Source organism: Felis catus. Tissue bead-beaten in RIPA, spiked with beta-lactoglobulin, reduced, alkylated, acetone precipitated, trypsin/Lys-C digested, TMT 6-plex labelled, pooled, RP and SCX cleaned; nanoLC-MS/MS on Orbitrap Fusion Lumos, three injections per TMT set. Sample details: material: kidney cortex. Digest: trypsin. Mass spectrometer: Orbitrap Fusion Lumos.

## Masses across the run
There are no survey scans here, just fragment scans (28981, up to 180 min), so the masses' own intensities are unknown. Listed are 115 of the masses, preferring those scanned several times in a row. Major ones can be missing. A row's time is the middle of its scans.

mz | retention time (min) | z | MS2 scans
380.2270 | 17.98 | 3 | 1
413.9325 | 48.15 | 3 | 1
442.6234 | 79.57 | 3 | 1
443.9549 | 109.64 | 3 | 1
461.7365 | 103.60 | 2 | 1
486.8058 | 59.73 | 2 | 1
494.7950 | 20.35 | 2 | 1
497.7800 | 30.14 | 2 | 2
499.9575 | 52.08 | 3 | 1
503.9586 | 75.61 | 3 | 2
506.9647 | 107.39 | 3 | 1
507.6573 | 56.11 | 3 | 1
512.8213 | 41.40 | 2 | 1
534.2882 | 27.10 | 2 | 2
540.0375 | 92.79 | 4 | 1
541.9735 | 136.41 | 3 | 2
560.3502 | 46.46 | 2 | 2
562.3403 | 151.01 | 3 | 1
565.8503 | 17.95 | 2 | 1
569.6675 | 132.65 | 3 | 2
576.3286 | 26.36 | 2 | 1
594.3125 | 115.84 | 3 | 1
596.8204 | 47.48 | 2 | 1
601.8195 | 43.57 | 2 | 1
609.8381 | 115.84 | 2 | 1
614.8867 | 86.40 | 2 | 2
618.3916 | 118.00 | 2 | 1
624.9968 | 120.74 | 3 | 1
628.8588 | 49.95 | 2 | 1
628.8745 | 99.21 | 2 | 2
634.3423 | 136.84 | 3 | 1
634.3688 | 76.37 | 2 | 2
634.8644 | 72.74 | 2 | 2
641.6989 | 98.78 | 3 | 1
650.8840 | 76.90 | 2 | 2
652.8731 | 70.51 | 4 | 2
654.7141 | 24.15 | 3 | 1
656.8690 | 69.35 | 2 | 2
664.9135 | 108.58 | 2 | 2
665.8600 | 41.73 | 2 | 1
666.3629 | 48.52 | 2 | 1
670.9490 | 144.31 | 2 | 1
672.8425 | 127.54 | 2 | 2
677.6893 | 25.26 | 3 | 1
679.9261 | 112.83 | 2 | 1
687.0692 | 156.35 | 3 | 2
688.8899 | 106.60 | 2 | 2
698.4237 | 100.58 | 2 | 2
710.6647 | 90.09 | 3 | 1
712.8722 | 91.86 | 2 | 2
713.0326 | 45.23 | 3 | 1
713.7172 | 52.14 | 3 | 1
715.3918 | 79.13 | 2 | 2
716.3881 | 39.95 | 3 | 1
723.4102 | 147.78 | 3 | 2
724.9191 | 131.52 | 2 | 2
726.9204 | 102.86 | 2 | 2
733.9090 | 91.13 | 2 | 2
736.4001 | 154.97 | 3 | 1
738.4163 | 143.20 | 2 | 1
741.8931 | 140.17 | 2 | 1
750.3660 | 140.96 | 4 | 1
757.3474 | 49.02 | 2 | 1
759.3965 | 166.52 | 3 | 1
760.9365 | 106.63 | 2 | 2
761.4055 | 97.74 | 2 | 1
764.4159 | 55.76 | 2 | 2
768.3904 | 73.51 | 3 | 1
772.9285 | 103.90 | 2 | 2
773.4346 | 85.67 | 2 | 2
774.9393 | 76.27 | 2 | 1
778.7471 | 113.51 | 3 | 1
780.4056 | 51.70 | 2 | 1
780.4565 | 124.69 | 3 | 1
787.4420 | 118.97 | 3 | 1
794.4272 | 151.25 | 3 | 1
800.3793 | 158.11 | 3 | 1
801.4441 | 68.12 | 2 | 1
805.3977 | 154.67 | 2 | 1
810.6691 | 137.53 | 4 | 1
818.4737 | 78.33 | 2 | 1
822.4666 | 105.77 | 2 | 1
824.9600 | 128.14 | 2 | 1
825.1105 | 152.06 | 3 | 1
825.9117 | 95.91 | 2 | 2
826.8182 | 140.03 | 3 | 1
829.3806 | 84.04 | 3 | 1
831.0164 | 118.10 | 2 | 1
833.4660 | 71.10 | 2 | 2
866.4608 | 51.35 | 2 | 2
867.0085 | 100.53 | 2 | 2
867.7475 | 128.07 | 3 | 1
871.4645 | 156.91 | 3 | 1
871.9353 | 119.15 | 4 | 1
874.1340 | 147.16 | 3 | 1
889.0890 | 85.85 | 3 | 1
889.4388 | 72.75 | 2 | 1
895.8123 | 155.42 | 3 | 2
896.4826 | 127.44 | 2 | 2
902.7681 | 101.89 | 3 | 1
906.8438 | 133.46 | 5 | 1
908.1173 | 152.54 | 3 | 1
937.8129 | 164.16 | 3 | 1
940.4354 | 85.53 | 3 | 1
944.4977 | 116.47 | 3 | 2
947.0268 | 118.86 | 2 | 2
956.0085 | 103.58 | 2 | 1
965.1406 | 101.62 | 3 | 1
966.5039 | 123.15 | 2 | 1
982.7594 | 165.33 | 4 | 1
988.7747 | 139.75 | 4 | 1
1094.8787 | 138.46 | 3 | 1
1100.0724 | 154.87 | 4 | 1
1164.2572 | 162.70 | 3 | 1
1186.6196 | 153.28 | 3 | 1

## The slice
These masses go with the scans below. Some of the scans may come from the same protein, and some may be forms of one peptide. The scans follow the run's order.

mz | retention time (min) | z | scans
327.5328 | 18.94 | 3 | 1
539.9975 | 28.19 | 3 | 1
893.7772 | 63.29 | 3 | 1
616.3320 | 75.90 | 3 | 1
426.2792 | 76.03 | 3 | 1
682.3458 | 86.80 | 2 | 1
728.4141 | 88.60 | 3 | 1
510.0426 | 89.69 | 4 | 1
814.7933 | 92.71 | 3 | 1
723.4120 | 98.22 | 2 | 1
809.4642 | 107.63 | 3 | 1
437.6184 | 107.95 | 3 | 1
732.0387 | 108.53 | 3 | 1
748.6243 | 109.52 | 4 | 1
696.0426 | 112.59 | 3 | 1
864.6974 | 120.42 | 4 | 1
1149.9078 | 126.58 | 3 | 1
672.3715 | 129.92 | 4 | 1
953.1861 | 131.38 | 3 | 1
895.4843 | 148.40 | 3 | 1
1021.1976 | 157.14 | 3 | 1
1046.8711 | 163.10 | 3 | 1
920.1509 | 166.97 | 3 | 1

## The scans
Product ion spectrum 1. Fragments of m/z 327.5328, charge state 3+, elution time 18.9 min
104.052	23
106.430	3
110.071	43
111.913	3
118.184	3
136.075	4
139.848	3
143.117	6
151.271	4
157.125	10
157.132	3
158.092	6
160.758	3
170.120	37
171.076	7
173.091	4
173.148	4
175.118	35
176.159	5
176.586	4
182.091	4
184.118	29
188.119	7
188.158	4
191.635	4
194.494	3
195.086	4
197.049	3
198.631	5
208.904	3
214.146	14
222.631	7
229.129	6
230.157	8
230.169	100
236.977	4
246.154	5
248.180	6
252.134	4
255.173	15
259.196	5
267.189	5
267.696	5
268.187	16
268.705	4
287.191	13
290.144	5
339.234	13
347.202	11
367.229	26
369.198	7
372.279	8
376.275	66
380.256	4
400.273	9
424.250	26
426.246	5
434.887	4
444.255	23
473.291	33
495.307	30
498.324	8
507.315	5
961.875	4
Peak identities:
y1	175.118
y2	246.154
y3	347.202
y4	444.255
y4 2+	222.631
b1	367.229
b1 2+	184.118
b2	424.250
y1-NH3	158.092
y2-NH3	229.129
y4-H2O	426.246
a1	339.234
imm(H)	110.071
intact tag	230.169
Possible sequences:
- (+229.16)-HGIPTAR (98%)
From: Trifunctional purine biosynthetic protein adenosine-3 (GART, A0ABI7YY15)

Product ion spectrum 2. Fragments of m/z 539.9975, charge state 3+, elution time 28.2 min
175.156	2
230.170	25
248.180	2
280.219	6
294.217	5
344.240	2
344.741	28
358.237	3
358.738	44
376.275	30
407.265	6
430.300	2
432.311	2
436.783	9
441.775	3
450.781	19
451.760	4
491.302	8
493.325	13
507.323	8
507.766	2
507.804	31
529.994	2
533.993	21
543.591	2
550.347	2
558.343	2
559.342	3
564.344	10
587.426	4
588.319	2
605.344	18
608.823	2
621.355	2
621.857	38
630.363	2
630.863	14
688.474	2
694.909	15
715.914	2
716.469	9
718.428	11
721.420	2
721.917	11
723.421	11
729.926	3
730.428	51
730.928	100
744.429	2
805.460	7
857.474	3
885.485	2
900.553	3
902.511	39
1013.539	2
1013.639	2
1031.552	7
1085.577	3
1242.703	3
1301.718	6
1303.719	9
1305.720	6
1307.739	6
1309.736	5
Peak identities:
y1	376.275
y2	491.302
y3	605.344
y4	718.428
y5	805.460
y6	902.511
y6 2+	451.760
y7	1031.552
b1	587.426
b1 2+	294.217
b2	716.469
b2 2+	358.738
b3 2+	407.265
b4	900.553
b4 2+	450.781
b5	1013.639
b5 2+	507.323
b6 2+	564.344
b7	1242.703
b7 2+	621.857
y3-NH3	588.319
y6-NH3	885.485
y7-H2O	1013.539
y7-NH3 2+	507.766
b4-H2O 2+	441.775
a2	688.474
prec-H2O 3+	533.993
intact tag	230.170
Possible sequences:
- (+229.16)-K(+229.16)EPSLNDK(+229.16) (99%)
From: PDZ domain-containing protein (PDZK1, A0ABI7ZKX1)

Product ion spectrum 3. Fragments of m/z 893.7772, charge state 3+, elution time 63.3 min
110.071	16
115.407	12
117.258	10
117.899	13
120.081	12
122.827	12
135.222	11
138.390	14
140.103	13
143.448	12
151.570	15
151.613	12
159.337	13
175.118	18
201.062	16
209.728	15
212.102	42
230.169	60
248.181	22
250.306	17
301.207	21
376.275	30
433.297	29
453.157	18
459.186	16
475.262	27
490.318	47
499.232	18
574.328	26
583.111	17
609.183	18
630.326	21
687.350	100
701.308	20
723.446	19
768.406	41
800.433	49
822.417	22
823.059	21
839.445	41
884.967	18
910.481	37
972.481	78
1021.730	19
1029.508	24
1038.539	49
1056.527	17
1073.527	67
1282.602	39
Peak identities:
y1	175.118
y4	475.262
y5	574.328
y7	768.406
y8	839.445
y9	910.481
y10	1038.539
y12	1282.602
b1	301.207
b4	630.326
b5	687.350
b6	800.433
b8	972.481
b9	1073.527
y8-NH3	822.417
int PN	212.102
imm(H)	110.071
intact tag	230.169
Possible sequences:
- (+229.16)-AEEAGIGDTPNLEDQAAGHVTQAR (99%)
From: Microtubule-associated protein (MAPT, A0ABI7XER1)

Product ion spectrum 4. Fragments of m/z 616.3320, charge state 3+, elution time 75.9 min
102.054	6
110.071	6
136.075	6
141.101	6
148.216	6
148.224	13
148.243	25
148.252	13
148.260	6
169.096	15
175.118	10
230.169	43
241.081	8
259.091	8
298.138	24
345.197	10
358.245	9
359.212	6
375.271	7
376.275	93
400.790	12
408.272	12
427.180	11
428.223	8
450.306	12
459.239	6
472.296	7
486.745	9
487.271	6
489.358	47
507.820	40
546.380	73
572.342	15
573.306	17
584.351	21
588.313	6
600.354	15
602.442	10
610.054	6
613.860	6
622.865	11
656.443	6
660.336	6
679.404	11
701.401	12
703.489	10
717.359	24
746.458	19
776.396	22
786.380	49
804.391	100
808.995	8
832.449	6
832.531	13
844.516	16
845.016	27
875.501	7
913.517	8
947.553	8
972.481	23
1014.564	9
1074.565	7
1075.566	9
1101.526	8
Peak identities:
y1	376.275
y2	489.358
y3	546.380
y5	746.458
y6	875.501
b1	345.197
b3	573.306
b4	660.336
b5	717.359
b6	804.391
b8	972.481
b9	1101.526
b6-H2O	786.380
a6	776.396
int PA-CO	141.101
int PA	169.096
int EE-H2O	241.081
int EE	259.091
int PAE	298.138
int PAEE	427.180
imm(E)	102.054
intact tag	230.169
Possible sequences:
- (+229.16)-DIDSGSPAEEAGLK(+229.16) (99%)
From: PDZ domain-containing protein (PDZK1, A0ABI7ZKX1)
Probable co-eluting peptide: (+229.16)-K(+229.16)QLADETLLK(+229.16), 3+, precursor 616.06. Ions: y3 602.442, y4 703.489, y5 832.531, y6 947.553

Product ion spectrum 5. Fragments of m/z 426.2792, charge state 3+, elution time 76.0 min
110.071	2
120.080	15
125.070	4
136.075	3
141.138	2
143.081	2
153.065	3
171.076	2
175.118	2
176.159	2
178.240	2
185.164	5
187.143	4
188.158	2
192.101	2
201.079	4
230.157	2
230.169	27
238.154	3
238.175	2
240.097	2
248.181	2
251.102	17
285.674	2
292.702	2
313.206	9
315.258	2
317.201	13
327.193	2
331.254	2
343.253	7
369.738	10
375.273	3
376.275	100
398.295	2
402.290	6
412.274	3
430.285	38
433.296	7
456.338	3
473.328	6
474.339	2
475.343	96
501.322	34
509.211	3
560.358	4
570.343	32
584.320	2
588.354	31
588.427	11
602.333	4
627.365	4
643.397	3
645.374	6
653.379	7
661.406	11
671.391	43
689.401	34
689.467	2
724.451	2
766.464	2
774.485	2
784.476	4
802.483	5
Peak identities:
y1	376.275
y2	475.343
y2 2+	238.175
y3	588.427
y4	689.467
b1	317.201
b2	430.285
b3	501.322
b4	588.354
b5	689.401
b6	802.483
b2-H2O	412.274
b4-H2O	570.343
b5-H2O	671.391
b6-H2O	784.476
a2	402.290
a3	473.328
a4	560.358
a5	661.406
a6	774.485
intact tag	230.169
Possible sequences:
- (+229.16)-SLASTLVK(+229.16) (99%)
From: Ig kappa chain (A0A291NH16)

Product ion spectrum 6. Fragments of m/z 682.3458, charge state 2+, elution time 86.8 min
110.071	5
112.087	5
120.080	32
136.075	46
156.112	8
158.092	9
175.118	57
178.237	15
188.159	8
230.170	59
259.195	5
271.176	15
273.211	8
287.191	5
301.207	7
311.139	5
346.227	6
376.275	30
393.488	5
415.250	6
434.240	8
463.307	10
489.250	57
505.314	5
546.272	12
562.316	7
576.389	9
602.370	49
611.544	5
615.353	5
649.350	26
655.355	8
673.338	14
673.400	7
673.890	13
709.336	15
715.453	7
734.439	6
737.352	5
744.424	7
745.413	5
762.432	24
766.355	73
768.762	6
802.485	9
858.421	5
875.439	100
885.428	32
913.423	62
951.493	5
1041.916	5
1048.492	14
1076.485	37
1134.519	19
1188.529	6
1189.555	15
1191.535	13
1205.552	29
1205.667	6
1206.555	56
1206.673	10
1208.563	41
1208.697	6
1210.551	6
Peak identities:
y1	175.118
y5	655.355
y7	875.439
b1	287.191
b3	489.250
b4	546.272
b5	709.336
b6	766.355
b7	913.423
b8	1076.485
y1-NH3	158.092
y2-NH3	271.176
y3-NH3	434.240
a1	259.195
a2	346.227
a7	885.428
a8	1048.492
prec-H2O 2+	673.338
int FY	311.139
imm(R-NH3)	112.087
imm(F)	120.080
imm(Y)	136.075
intact tag	230.170
Possible sequences:
- (+229.16)-GSN(+0.98)GYGFYLR (99%)
From: PDZ domain-containing protein (PDZK1, A0ABI7ZKX1)

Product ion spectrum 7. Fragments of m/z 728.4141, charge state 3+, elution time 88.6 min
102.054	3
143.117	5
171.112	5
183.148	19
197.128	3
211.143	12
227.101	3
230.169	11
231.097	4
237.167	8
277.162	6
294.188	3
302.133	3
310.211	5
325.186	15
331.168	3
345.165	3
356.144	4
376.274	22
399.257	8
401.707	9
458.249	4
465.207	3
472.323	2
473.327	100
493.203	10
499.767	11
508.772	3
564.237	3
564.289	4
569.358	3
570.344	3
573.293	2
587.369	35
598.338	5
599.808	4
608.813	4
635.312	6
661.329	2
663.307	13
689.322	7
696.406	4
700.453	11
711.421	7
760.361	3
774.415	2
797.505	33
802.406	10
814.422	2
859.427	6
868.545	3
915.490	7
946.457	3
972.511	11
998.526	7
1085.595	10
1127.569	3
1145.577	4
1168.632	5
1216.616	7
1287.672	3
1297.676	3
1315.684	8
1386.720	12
Peak identities: no assignments
Possible sequences: not identified

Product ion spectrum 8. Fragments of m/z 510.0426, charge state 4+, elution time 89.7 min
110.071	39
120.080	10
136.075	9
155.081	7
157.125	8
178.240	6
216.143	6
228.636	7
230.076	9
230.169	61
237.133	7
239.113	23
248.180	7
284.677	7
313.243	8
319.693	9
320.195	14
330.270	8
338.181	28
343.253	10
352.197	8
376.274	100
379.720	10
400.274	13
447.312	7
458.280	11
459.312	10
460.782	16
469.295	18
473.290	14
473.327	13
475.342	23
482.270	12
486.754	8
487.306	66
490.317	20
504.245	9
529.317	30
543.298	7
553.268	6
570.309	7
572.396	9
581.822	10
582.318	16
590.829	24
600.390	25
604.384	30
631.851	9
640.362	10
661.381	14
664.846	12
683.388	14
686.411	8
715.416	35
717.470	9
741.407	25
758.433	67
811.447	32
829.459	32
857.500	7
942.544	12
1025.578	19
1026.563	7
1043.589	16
Peak identities:
y1	376.274
y2	490.317
y5	661.381
y6	758.433
y6 2+	379.720
y7	857.500
b1	343.253
b2	400.274
b3	487.306
b4	600.390
b5	715.416
b6	829.459
b7	942.544
b8	1043.589
b9 2+	590.829
b10 2+	640.362
y2-NH3	473.290
y6-NH3	741.407
b3-H2O	469.295
b6-H2O	811.447
b8-H2O	1025.578
b8-NH3	1026.563
b9-H2O 2+	581.822
b9-NH3 2+	582.318
b10-NH3 2+	631.851
a3	459.312
a4	572.396
int PG	155.081
int DN	230.076
int HV	237.133
int TH	239.113
int THV	338.181
int ITH	352.197
imm(H)	110.071
intact tag	230.169
Possible sequences:
- (+229.16)-IGSLDNITHVPGGGNK(+229.16) (99%)
From: Microtubule-associated protein (MAPT, A0ABI7XER1)

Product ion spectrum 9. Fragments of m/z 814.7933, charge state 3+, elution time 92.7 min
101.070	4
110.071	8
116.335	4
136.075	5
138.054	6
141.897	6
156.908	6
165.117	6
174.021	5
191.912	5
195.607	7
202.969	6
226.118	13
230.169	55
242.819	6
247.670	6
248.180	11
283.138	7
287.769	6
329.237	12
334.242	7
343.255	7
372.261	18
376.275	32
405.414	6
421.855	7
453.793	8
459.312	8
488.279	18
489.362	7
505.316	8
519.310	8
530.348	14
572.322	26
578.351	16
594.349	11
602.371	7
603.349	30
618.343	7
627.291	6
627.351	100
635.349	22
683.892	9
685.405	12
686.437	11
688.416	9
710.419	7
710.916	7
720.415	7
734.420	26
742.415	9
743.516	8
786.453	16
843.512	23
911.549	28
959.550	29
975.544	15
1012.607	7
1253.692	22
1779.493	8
Peak identities:
y1	376.275
y3	594.349
y7	975.544
y7 2+	488.279
b3	743.516
b3 2+	372.261
b4 2+	453.793
b5 2+	519.310
b7	1253.692
b7 2+	627.351
b8 2+	683.892
b9 2+	734.420
y2-CH4SO	459.312
y3-CH4SO	530.348
y5-CH4SO	686.437
y7-CH4SO	911.549
b7-H2O 2+	618.343
int PQG	283.138
imm(Q)	101.070
imm(Y)	136.075
intact tag	230.169
Possible sequences:
- (+229.16)-K(+229.16)GVYMTDITPQGVAM(+15.99)K(+229.16) (99%)
From: PDZ domain-containing protein (PDZK1, A0ABI7ZKX1)

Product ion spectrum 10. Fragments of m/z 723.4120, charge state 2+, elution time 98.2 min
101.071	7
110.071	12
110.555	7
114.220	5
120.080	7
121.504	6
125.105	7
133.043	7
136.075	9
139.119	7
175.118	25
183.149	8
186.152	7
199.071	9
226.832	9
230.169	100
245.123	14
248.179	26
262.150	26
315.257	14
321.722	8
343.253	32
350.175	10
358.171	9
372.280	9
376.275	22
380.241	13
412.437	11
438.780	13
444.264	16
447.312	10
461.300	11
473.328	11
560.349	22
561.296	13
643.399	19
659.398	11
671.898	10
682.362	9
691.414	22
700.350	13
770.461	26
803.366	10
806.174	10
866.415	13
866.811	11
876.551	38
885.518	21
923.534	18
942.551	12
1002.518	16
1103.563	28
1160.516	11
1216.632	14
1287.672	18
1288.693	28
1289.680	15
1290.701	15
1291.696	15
Peak identities:
y1	175.118
y2	262.150
y5	561.296
y9	1002.518
y10	1103.563
b1	343.253
b4	643.399
b6	885.518
y2-NH3	245.123
a1	315.257
imm(Q)	101.071
intact tag	230.169
Possible sequences:
- (+229.16)-ITAQLEGLESR (99%)
From: Microtubule actin crosslinking factor 1 (MACF1, A0ABI8AGN4)

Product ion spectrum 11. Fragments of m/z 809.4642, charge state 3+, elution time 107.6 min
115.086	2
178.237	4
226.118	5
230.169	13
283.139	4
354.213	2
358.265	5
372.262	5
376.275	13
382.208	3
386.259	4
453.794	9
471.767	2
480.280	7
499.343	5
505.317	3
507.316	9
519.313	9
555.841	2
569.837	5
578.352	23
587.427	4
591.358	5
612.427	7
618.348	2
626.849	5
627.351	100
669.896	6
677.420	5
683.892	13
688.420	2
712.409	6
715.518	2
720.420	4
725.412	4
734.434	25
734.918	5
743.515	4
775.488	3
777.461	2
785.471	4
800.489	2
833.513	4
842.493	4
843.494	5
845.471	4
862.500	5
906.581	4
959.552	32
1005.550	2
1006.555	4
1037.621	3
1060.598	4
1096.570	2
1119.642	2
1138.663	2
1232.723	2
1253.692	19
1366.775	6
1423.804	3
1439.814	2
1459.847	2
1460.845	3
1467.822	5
Compared with scan 9, this peptide measures about 15.99 Da lighter. Shared peaks include that scan's b3, b3 2+, b4 2+, b5 2+, b7, b7 2+, b8 2+ and y1. Moved by the same mass, divided by the ion's charge: that scan's y3 to 578.352, y7 to 959.552, y7 2+ to 480.280.
Peak identities:
y1	376.275
y2	507.316
y3	578.352
y4	677.420
y5	734.434
y6	862.500
y7	959.552
y7 2+	480.280
y8	1060.598
b1	587.427
b3	743.515
b3 2+	372.262
b4	906.581
b4 2+	453.794
b5	1037.621
b5 2+	519.313
b6	1138.663
b6 2+	569.837
b7	1253.692
b7 2+	627.351
b8	1366.775
b8 2+	683.892
b9	1467.822
y1-H2O	358.265
y6-NH3	845.471
y7-NH3 2+	471.767
b7-H2O 2+	618.348
b9-H2O 2+	725.412
a3	715.518
int PQ	226.118
int PQG	283.139
int PQGV	382.208
intact tag	230.169
Possible sequences:
- (+229.16)-K(+229.16)GVYMTDITPQGVAMK(+229.16) (99%)
From: PDZ domain-containing protein (PDZK1, A0ABI7ZKX1)

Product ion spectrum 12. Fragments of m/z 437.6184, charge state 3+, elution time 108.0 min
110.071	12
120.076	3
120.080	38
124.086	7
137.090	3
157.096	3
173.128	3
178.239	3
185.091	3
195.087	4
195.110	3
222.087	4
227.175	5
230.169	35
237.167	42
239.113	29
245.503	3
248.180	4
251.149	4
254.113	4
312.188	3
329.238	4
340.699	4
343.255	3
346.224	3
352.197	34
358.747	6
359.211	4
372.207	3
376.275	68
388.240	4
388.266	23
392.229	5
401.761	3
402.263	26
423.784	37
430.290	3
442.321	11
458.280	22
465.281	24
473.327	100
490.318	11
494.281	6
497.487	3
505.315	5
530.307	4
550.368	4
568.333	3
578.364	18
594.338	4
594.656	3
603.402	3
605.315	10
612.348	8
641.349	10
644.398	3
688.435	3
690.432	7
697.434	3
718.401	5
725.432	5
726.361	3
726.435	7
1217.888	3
Peak identities: no assignments
Possible sequences: unidentified

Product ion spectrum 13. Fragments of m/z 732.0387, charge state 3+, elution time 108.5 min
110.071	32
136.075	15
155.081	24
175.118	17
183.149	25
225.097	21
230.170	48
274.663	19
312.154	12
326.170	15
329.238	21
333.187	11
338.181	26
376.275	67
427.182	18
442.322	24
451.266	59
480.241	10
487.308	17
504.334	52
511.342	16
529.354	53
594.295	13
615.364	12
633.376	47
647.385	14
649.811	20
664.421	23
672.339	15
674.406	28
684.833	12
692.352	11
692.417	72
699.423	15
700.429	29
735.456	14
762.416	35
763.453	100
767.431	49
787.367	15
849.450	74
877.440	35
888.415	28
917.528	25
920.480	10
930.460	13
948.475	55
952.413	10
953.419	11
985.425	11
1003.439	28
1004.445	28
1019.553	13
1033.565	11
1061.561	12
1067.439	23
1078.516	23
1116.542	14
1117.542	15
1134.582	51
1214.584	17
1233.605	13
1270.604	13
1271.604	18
Peak identities:
y1	175.118
y3	333.187
y8	952.413
y9	1067.439
b1	329.238
b2	442.322
b3	529.354
b4	692.417
b5	763.453
b7	917.528
y6-CH4SO	672.339
y7-CH4SO	787.367
y8-CH4SO	888.415
y9-CH4SO	1003.439
y12-CH4SO	1270.604
b3-H2O	511.342
b4-H2O	674.406
a4	664.421
a5	735.456
int PLD	326.170
int PGPLD	480.241
imm(Y)	136.075
intact tag	230.170
y8 13C	953.419
y9-CH4SO 13C	1004.445
y12-CH4SO 13C	1271.604
Possible sequences:
- (+229.16)-VLSYAPGPLDTDM(+15.99)QQSAR (99%)
From: Sepiapterin reductase (SPR, A0ABI7XKL8)

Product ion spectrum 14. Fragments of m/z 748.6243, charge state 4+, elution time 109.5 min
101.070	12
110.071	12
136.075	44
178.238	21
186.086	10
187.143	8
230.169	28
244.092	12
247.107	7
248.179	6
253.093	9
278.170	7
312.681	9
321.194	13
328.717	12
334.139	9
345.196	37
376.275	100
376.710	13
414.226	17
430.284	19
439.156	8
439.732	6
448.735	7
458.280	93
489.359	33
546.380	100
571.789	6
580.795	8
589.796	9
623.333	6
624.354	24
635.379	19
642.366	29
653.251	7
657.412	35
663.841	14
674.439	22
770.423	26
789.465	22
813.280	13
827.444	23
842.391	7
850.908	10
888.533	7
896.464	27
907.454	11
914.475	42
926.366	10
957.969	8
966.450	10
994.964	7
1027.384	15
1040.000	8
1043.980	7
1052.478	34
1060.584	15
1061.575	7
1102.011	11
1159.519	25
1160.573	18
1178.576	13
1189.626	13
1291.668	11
Peak identities:
y1	376.275
y2	489.359
y3	546.380
y4	674.439
y5	789.465
y6	888.533
y8	1060.584
y9	1189.626
y10 2+	663.841
y13 2+	850.908
y14 2+	907.454
y15 2+	957.969
b1	345.196
b2	458.280
b4	642.366
b5	770.423
b6	827.444
b7	914.475
b9	1178.576
b10	1291.668
b15 2+	966.450
b16 2+	994.964
b17 2+	1052.478
b18 2+	1102.011
b19 2+	1159.519
y4-NH3	657.412
y13-NH3 2+	842.391
b4-H2O	624.354
b7-H2O	896.464
b9-H2O	1160.573
a2	430.284
int QG	186.086
int QD	244.092
int DH	253.093
int DHEG	439.156
imm(Q)	101.070
imm(H)	110.071
imm(Y)	136.075
intact tag	230.169
Possible sequences:
- (+229.16)-DLPSQGSYTLMQDHEGDVDQGLK(+229.16) (99%)
From: Microtubule-associated protein (MAPT, A0ABI7XER1)

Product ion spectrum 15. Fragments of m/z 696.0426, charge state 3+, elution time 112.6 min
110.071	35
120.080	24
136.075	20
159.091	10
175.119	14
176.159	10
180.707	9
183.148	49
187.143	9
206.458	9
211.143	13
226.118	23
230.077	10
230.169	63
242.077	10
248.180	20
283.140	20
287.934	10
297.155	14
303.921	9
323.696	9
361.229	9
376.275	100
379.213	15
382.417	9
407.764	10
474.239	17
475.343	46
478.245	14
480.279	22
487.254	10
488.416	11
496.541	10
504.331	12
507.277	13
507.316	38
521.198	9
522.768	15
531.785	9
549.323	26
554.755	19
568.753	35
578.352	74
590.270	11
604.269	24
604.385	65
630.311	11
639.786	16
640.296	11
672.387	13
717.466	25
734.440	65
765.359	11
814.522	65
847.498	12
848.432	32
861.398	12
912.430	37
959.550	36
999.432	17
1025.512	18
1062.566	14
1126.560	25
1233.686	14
Peak identities:
y1	376.275
y2	507.316
y3	578.352
y5	734.440
y7	959.550
y7 2+	480.279
b3	549.323
b6	912.430
b7	1025.512
b8	1126.560
b6-CH4SO	848.432
b8-CH4SO	1062.566
int PQG	283.140
imm(Y)	136.075
intact tag	230.169
Possible sequences:
- (+229.16)-GVYM(+15.99)TDITPQGVAMK(+229.16) isolated at M+1 (99%)
From: PDZ domain-containing protein (PDZK1, A0ABI7ZKX1)

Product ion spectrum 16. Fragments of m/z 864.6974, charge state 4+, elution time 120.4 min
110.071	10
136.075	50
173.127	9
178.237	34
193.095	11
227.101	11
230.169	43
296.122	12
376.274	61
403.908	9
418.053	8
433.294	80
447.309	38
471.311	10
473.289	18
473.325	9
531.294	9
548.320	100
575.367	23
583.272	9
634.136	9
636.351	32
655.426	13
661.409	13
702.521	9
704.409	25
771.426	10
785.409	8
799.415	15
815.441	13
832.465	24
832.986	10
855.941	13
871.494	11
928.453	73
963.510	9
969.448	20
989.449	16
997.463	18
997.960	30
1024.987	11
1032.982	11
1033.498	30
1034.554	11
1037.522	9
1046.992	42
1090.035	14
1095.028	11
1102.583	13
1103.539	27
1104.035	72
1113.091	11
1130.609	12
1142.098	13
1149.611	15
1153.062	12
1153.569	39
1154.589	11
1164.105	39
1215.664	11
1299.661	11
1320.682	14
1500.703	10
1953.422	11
Peak identities:
y1	376.274
y2	433.294
y3	548.320
y4	661.409
y6	832.465
b3	473.289
b4	636.351
b5	799.415
b6	928.453
b16 2+	997.463
b17 2+	1046.992
b18 2+	1103.539
b19 2+	1153.062
y3-NH3	531.294
y6-NH3	815.441
b18-NH3 2+	1095.028
int EP	227.101
imm(H)	110.071
imm(Y)	136.075
intact tag	230.169
b16 2+ 13C	997.960
Possible sequences:
- (+229.16)-SGVYYEPAC(+57.02)TQTVNHGVLVVGYGNLN(+0.98)GK(+229.16) (90%)
From: Cathepsin S (CTSS, A0ABI7ZW52)

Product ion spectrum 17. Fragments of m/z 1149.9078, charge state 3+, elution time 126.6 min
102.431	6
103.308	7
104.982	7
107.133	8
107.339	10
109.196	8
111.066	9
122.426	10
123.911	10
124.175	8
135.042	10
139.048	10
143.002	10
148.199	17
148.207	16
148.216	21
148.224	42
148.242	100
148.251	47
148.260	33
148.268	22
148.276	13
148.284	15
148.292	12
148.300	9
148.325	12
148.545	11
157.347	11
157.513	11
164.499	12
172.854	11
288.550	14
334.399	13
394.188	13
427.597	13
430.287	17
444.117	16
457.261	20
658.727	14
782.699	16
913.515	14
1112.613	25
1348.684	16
Peak identities:
y14	1348.684
b2	430.287
b7	913.515
b9	1112.613
Possible sequences:
- (+229.16)-TVPISDAAQLPHDYC(+57.02)TTPGGTLFSTTPGGTR (60%)
From: Eukaryotic translation initiation factor 4E binding protein 2 (EIF4EBP2, A0ABI7YXI2), if the peptide is right

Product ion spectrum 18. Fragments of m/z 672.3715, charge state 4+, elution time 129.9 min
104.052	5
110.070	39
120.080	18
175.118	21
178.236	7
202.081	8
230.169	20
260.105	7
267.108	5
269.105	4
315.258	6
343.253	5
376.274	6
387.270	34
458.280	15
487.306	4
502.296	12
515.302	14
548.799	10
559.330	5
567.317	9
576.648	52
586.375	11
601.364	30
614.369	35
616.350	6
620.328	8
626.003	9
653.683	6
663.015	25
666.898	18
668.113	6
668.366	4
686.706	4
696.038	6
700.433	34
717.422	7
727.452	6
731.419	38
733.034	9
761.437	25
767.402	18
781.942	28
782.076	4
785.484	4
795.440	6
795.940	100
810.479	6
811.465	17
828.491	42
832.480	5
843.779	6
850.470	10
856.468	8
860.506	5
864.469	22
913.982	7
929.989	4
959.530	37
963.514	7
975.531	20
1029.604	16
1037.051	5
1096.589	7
Peak identities:
y1	175.118
y3	387.270
y4	502.296
y5	601.364
y6	700.433
y7	828.491
y8	959.530
y9	1096.589
y9 2+	548.799
y12 2+	856.468
y13 2+	913.982
y14 2+	963.514
y15 2+	1037.051
y18 3+	782.076
b1	343.253
b2	458.280
b3	515.302
b4	614.369
b5	761.437
b6	860.506
b7	975.531
b8 2+	666.898
b9 2+	731.419
b10 2+	795.940
b11 2+	864.469
b11 3+	576.648
b12 2+	929.989
b12 3+	620.328
b13 3+	663.015
b14 3+	696.038
b16 3+	767.402
y7-H2O	810.479
y7-NH3	811.465
a1	315.258
a3	487.306
a4	586.375
prec-NH3 4+	668.113
int MQ	260.105
int EH	267.108
int HM	269.105
int K(+229.16)EE	616.350
imm(M)	104.052
imm(H)	110.070
imm(F)	120.080
intact tag	230.169
prec-NH3 4+ 13C	668.366
Possible sequences:
- (+229.16)-IN(+0.98)GVFVDK(+229.16)EEHMQVVDLVR (99%)
From: PDZ domain-containing protein (PDZK1, A0ABI7ZKX1)

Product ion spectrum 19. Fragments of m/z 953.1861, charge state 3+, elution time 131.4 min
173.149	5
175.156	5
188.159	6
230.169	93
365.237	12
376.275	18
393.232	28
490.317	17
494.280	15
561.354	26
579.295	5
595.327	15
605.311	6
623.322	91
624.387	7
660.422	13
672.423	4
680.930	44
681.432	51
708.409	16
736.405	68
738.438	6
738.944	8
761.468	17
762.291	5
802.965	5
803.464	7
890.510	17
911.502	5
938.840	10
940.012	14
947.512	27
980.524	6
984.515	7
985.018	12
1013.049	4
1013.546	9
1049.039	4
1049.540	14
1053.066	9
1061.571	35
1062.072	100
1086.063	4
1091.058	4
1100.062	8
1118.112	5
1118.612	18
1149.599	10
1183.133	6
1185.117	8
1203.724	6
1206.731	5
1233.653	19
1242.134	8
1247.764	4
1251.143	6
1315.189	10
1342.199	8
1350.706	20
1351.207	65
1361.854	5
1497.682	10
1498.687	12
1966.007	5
Peak identities:
y1	376.275
y2	490.317
y3	561.354
y4	660.422
y5	761.468
y6	890.510
y7	1247.764
y7 2+	624.387
y8 2+	680.930
y9 2+	738.438
y10 2+	802.965
y14 2+	1013.049
y15 2+	1061.571
y16 2+	1118.112
b1	393.232
b2	494.280
b3	623.322
b4	736.405
b6	980.524
b11	1497.682
b13 2+	984.515
b14 2+	1049.039
y15-NH3 2+	1053.066
b3-H2O	605.311
b15-NH3 2+	1091.058
a1	365.237
a3	595.327
a4	708.409
prec-NH3 3+	947.512
intact tag	230.169
y8 2+ 13C	681.432
y9 2+ 13C	738.944
y10 2+ 13C	803.464
b13 2+ 13C	985.018
y14 2+ 13C	1013.546
b11 13C	1498.687
Possible sequences:
- (+229.16)-YTELPFGSEEDLK(+229.16)ETVANK(+229.16) (99%)
From: Cathepsin S (CTSS, A0ABI7ZW52)

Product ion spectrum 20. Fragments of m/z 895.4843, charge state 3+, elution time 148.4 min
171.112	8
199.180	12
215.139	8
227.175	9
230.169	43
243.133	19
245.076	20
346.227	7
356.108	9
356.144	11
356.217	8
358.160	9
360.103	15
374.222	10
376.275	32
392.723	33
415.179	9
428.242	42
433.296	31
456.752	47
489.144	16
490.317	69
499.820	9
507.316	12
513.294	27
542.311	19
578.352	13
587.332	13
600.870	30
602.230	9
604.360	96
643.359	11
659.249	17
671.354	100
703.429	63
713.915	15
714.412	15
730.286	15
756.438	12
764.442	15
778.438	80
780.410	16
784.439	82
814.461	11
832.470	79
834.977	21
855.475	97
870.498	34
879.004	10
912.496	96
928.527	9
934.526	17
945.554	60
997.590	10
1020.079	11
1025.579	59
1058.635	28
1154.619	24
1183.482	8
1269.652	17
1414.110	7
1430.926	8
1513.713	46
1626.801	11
Peak identities:
y1	376.275
y2	433.296
y3	490.317
y4	604.360
y5	703.429
y6	832.470
y7	945.554
y8	1058.635
b2	374.222
b4	542.311
b5	671.354
b6	784.439
b7	855.475
b8	912.496
b9	1025.579
b10	1154.619
b11	1269.652
b13	1513.713
b14	1626.801
y4-NH3	587.332
y6-H2O	814.461
y7-NH3	928.527
a2	346.227
a5	643.359
a6	756.438
a9	997.590
int GL	171.112
int II-CO	199.180
int EL-CO	215.139
int II	227.175
int EL	243.133
int ED	245.076
int IIE	356.217
int LED	358.160
int DED	360.103
int GLED	415.179
int EDED	489.144
intact tag	230.169
Possible sequences:
- (+229.16)-GSPAELAGLEDEDIIIEVNGGK(+229.16) (99%)
From: PDZ domain-containing protein (PDZK1, A0ABI7ZKX1)

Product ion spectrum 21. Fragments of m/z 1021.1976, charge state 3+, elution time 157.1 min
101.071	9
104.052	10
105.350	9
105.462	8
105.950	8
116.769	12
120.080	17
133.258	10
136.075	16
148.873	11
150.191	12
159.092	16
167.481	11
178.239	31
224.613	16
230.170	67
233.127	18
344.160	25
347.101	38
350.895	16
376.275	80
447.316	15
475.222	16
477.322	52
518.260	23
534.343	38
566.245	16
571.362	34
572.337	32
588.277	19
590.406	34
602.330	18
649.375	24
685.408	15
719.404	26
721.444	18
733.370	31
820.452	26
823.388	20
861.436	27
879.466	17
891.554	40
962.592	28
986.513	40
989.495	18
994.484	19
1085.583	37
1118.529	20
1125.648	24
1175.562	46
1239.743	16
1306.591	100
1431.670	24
Peak identities:
y1	376.275
y2	477.322
y3	590.406
y4	721.444
y6	891.554
y7	962.592
y8	1125.648
b4	602.330
b5	733.370
b6	861.436
b7	989.495
b8	1118.529
b9	1175.562
b10	1306.591
int PYTGV	518.260
imm(Q)	101.071
imm(M)	104.052
imm(Y)	136.075
intact tag	230.170
Possible sequences:
- (+229.16)-TVDGMQQEGMPYTGVLYAGIMLTK(+229.16) (99%)
From: Trifunctional purine biosynthetic protein adenosine-3 (GART, A0ABI7YY15)

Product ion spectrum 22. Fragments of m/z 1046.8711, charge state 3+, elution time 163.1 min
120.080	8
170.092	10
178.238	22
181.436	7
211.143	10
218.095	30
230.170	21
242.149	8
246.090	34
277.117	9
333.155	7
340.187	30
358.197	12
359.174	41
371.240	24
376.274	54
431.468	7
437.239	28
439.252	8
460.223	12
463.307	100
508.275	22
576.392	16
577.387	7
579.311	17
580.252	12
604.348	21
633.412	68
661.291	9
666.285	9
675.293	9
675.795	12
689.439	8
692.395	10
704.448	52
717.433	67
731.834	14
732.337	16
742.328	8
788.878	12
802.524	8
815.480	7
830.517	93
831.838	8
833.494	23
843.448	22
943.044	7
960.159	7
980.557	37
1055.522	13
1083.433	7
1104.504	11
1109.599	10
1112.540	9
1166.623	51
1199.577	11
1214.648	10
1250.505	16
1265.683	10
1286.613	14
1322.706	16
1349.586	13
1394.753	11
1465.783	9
Peak identities: no assignments
Possible sequences: not identified

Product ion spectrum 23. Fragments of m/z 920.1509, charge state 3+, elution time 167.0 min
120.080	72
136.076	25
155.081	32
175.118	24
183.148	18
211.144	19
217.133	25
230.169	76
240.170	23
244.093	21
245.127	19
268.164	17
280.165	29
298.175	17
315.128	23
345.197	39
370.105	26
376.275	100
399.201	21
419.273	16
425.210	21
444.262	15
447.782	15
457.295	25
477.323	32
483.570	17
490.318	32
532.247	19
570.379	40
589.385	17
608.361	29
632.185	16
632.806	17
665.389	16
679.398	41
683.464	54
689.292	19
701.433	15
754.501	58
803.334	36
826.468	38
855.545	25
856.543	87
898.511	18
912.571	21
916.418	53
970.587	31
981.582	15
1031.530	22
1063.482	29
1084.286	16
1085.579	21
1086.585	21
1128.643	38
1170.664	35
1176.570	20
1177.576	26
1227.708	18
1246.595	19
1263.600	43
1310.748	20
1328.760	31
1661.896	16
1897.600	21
Peak identities:
y1	376.275
y2	477.323
y3	608.361
y4	679.398
y5	826.468
y8	1085.579
b1	345.197
b4	689.292
b5	803.334
b6	916.418
b7	1063.482
b8	1176.570
b9	1263.600
int LSP-H2O	280.165
int LSP	298.175
imm(F)	120.080
intact tag	230.169
y8 13C	1086.585
b8 13C	1177.576
Possible sequences:
- (+229.16)-N(+0.98)DNDNIFLSPLSISTAFAMTK(+229.16) (95%)
- (+229.16)-NDN(+0.98)DNIFLSPLSISTAFAMTK(+229.16) (5%)
From: Serpin family C member 1 (SERPINC1, A0ABI7WBH0)

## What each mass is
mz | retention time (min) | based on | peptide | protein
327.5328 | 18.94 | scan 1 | (+229.16)-HGIPTAR | GART
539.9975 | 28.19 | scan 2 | (+229.16)-K(+229.16)EPSLNDK(+229.16) | PDZK1
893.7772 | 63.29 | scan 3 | (+229.16)-AEEAGIGDTPNLEDQAAGHVTQAR | MAPT
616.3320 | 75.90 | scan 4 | (+229.16)-DIDSGSPAEEAGLK(+229.16) | PDZK1
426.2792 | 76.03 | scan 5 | (+229.16)-SLASTLVK(+229.16) | Ig kappa chain (A0A291NH16)
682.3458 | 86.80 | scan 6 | (+229.16)-GSN(+0.98)GYGFYLR | PDZK1
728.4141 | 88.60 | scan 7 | unknown | -
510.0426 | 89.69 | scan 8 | (+229.16)-IGSLDNITHVPGGGNK(+229.16) | MAPT
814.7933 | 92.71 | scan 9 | (+229.16)-K(+229.16)GVYMTDITPQGVAM(+15.99)K(+229.16) | PDZK1
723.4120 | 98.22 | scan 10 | (+229.16)-ITAQLEGLESR | MACF1
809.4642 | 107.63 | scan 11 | (+229.16)-K(+229.16)GVYMTDITPQGVAMK(+229.16) | PDZK1
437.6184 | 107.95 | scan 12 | unknown | -
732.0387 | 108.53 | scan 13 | (+229.16)-VLSYAPGPLDTDM(+15.99)QQSAR | SPR
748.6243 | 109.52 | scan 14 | (+229.16)-DLPSQGSYTLMQDHEGDVDQGLK(+229.16) | MAPT
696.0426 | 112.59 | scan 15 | (+229.16)-GVYM(+15.99)TDITPQGVAMK(+229.16) isolated at M+1 | PDZK1
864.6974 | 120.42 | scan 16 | (+229.16)-SGVYYEPAC(+57.02)TQTVNHGVLVVGYGNLN(+0.98)GK(+229.16) | CTSS
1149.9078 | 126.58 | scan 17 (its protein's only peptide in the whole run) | (+229.16)-TVPISDAAQLPHDYC(+57.02)TTPGGTLFSTTPGGTR (uncertain) | EIF4EBP2, if the peptide is right (rests on one peptide)
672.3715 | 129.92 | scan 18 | (+229.16)-IN(+0.98)GVFVDK(+229.16)EEHMQVVDLVR | PDZK1
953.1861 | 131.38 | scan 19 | (+229.16)-YTELPFGSEEDLK(+229.16)ETVANK(+229.16) | CTSS
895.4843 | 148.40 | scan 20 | (+229.16)-GSPAELAGLEDEDIIIEVNGGK(+229.16) | PDZK1
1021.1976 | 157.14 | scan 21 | (+229.16)-TVDGMQQEGMPYTGVLYAGIMLTK(+229.16) | GART
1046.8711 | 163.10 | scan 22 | unknown | -
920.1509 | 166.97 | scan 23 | (+229.16)-N(+0.98)DNDNIFLSPLSISTAFAMTK(+229.16) (site uncertain) | SERPINC1

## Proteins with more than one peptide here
- Scans 1 and 21: 2 peptides of Trifunctional purine biosynthetic protein adenosine-3 (GART, A0ABI7YY15). These scans cover residues 117-123 and 258-281 of its 1009 residues.
- Scans 2, 4, 6, 9, 11, 15, 18 and 20: 7 peptides of PDZ domain-containing protein (PDZK1, A0ABI7ZKX1). These scans cover residues 133-151, 185-192, 231-246, 324-333, 345-358 and 482-503 of its 592 residues.
- Scans 3, 8 and 14: 3 peptides of Microtubule-associated protein (MAPT, A0ABI7XER1). These scans cover residues 25-47, 106-129 and 359-374 of its 446 residues.
- Scans 16 and 19: 2 peptides of Cathepsin S (CTSS, A0ABI7ZW52). These scans cover residues 177-195 and 214-241 of its 281 residues.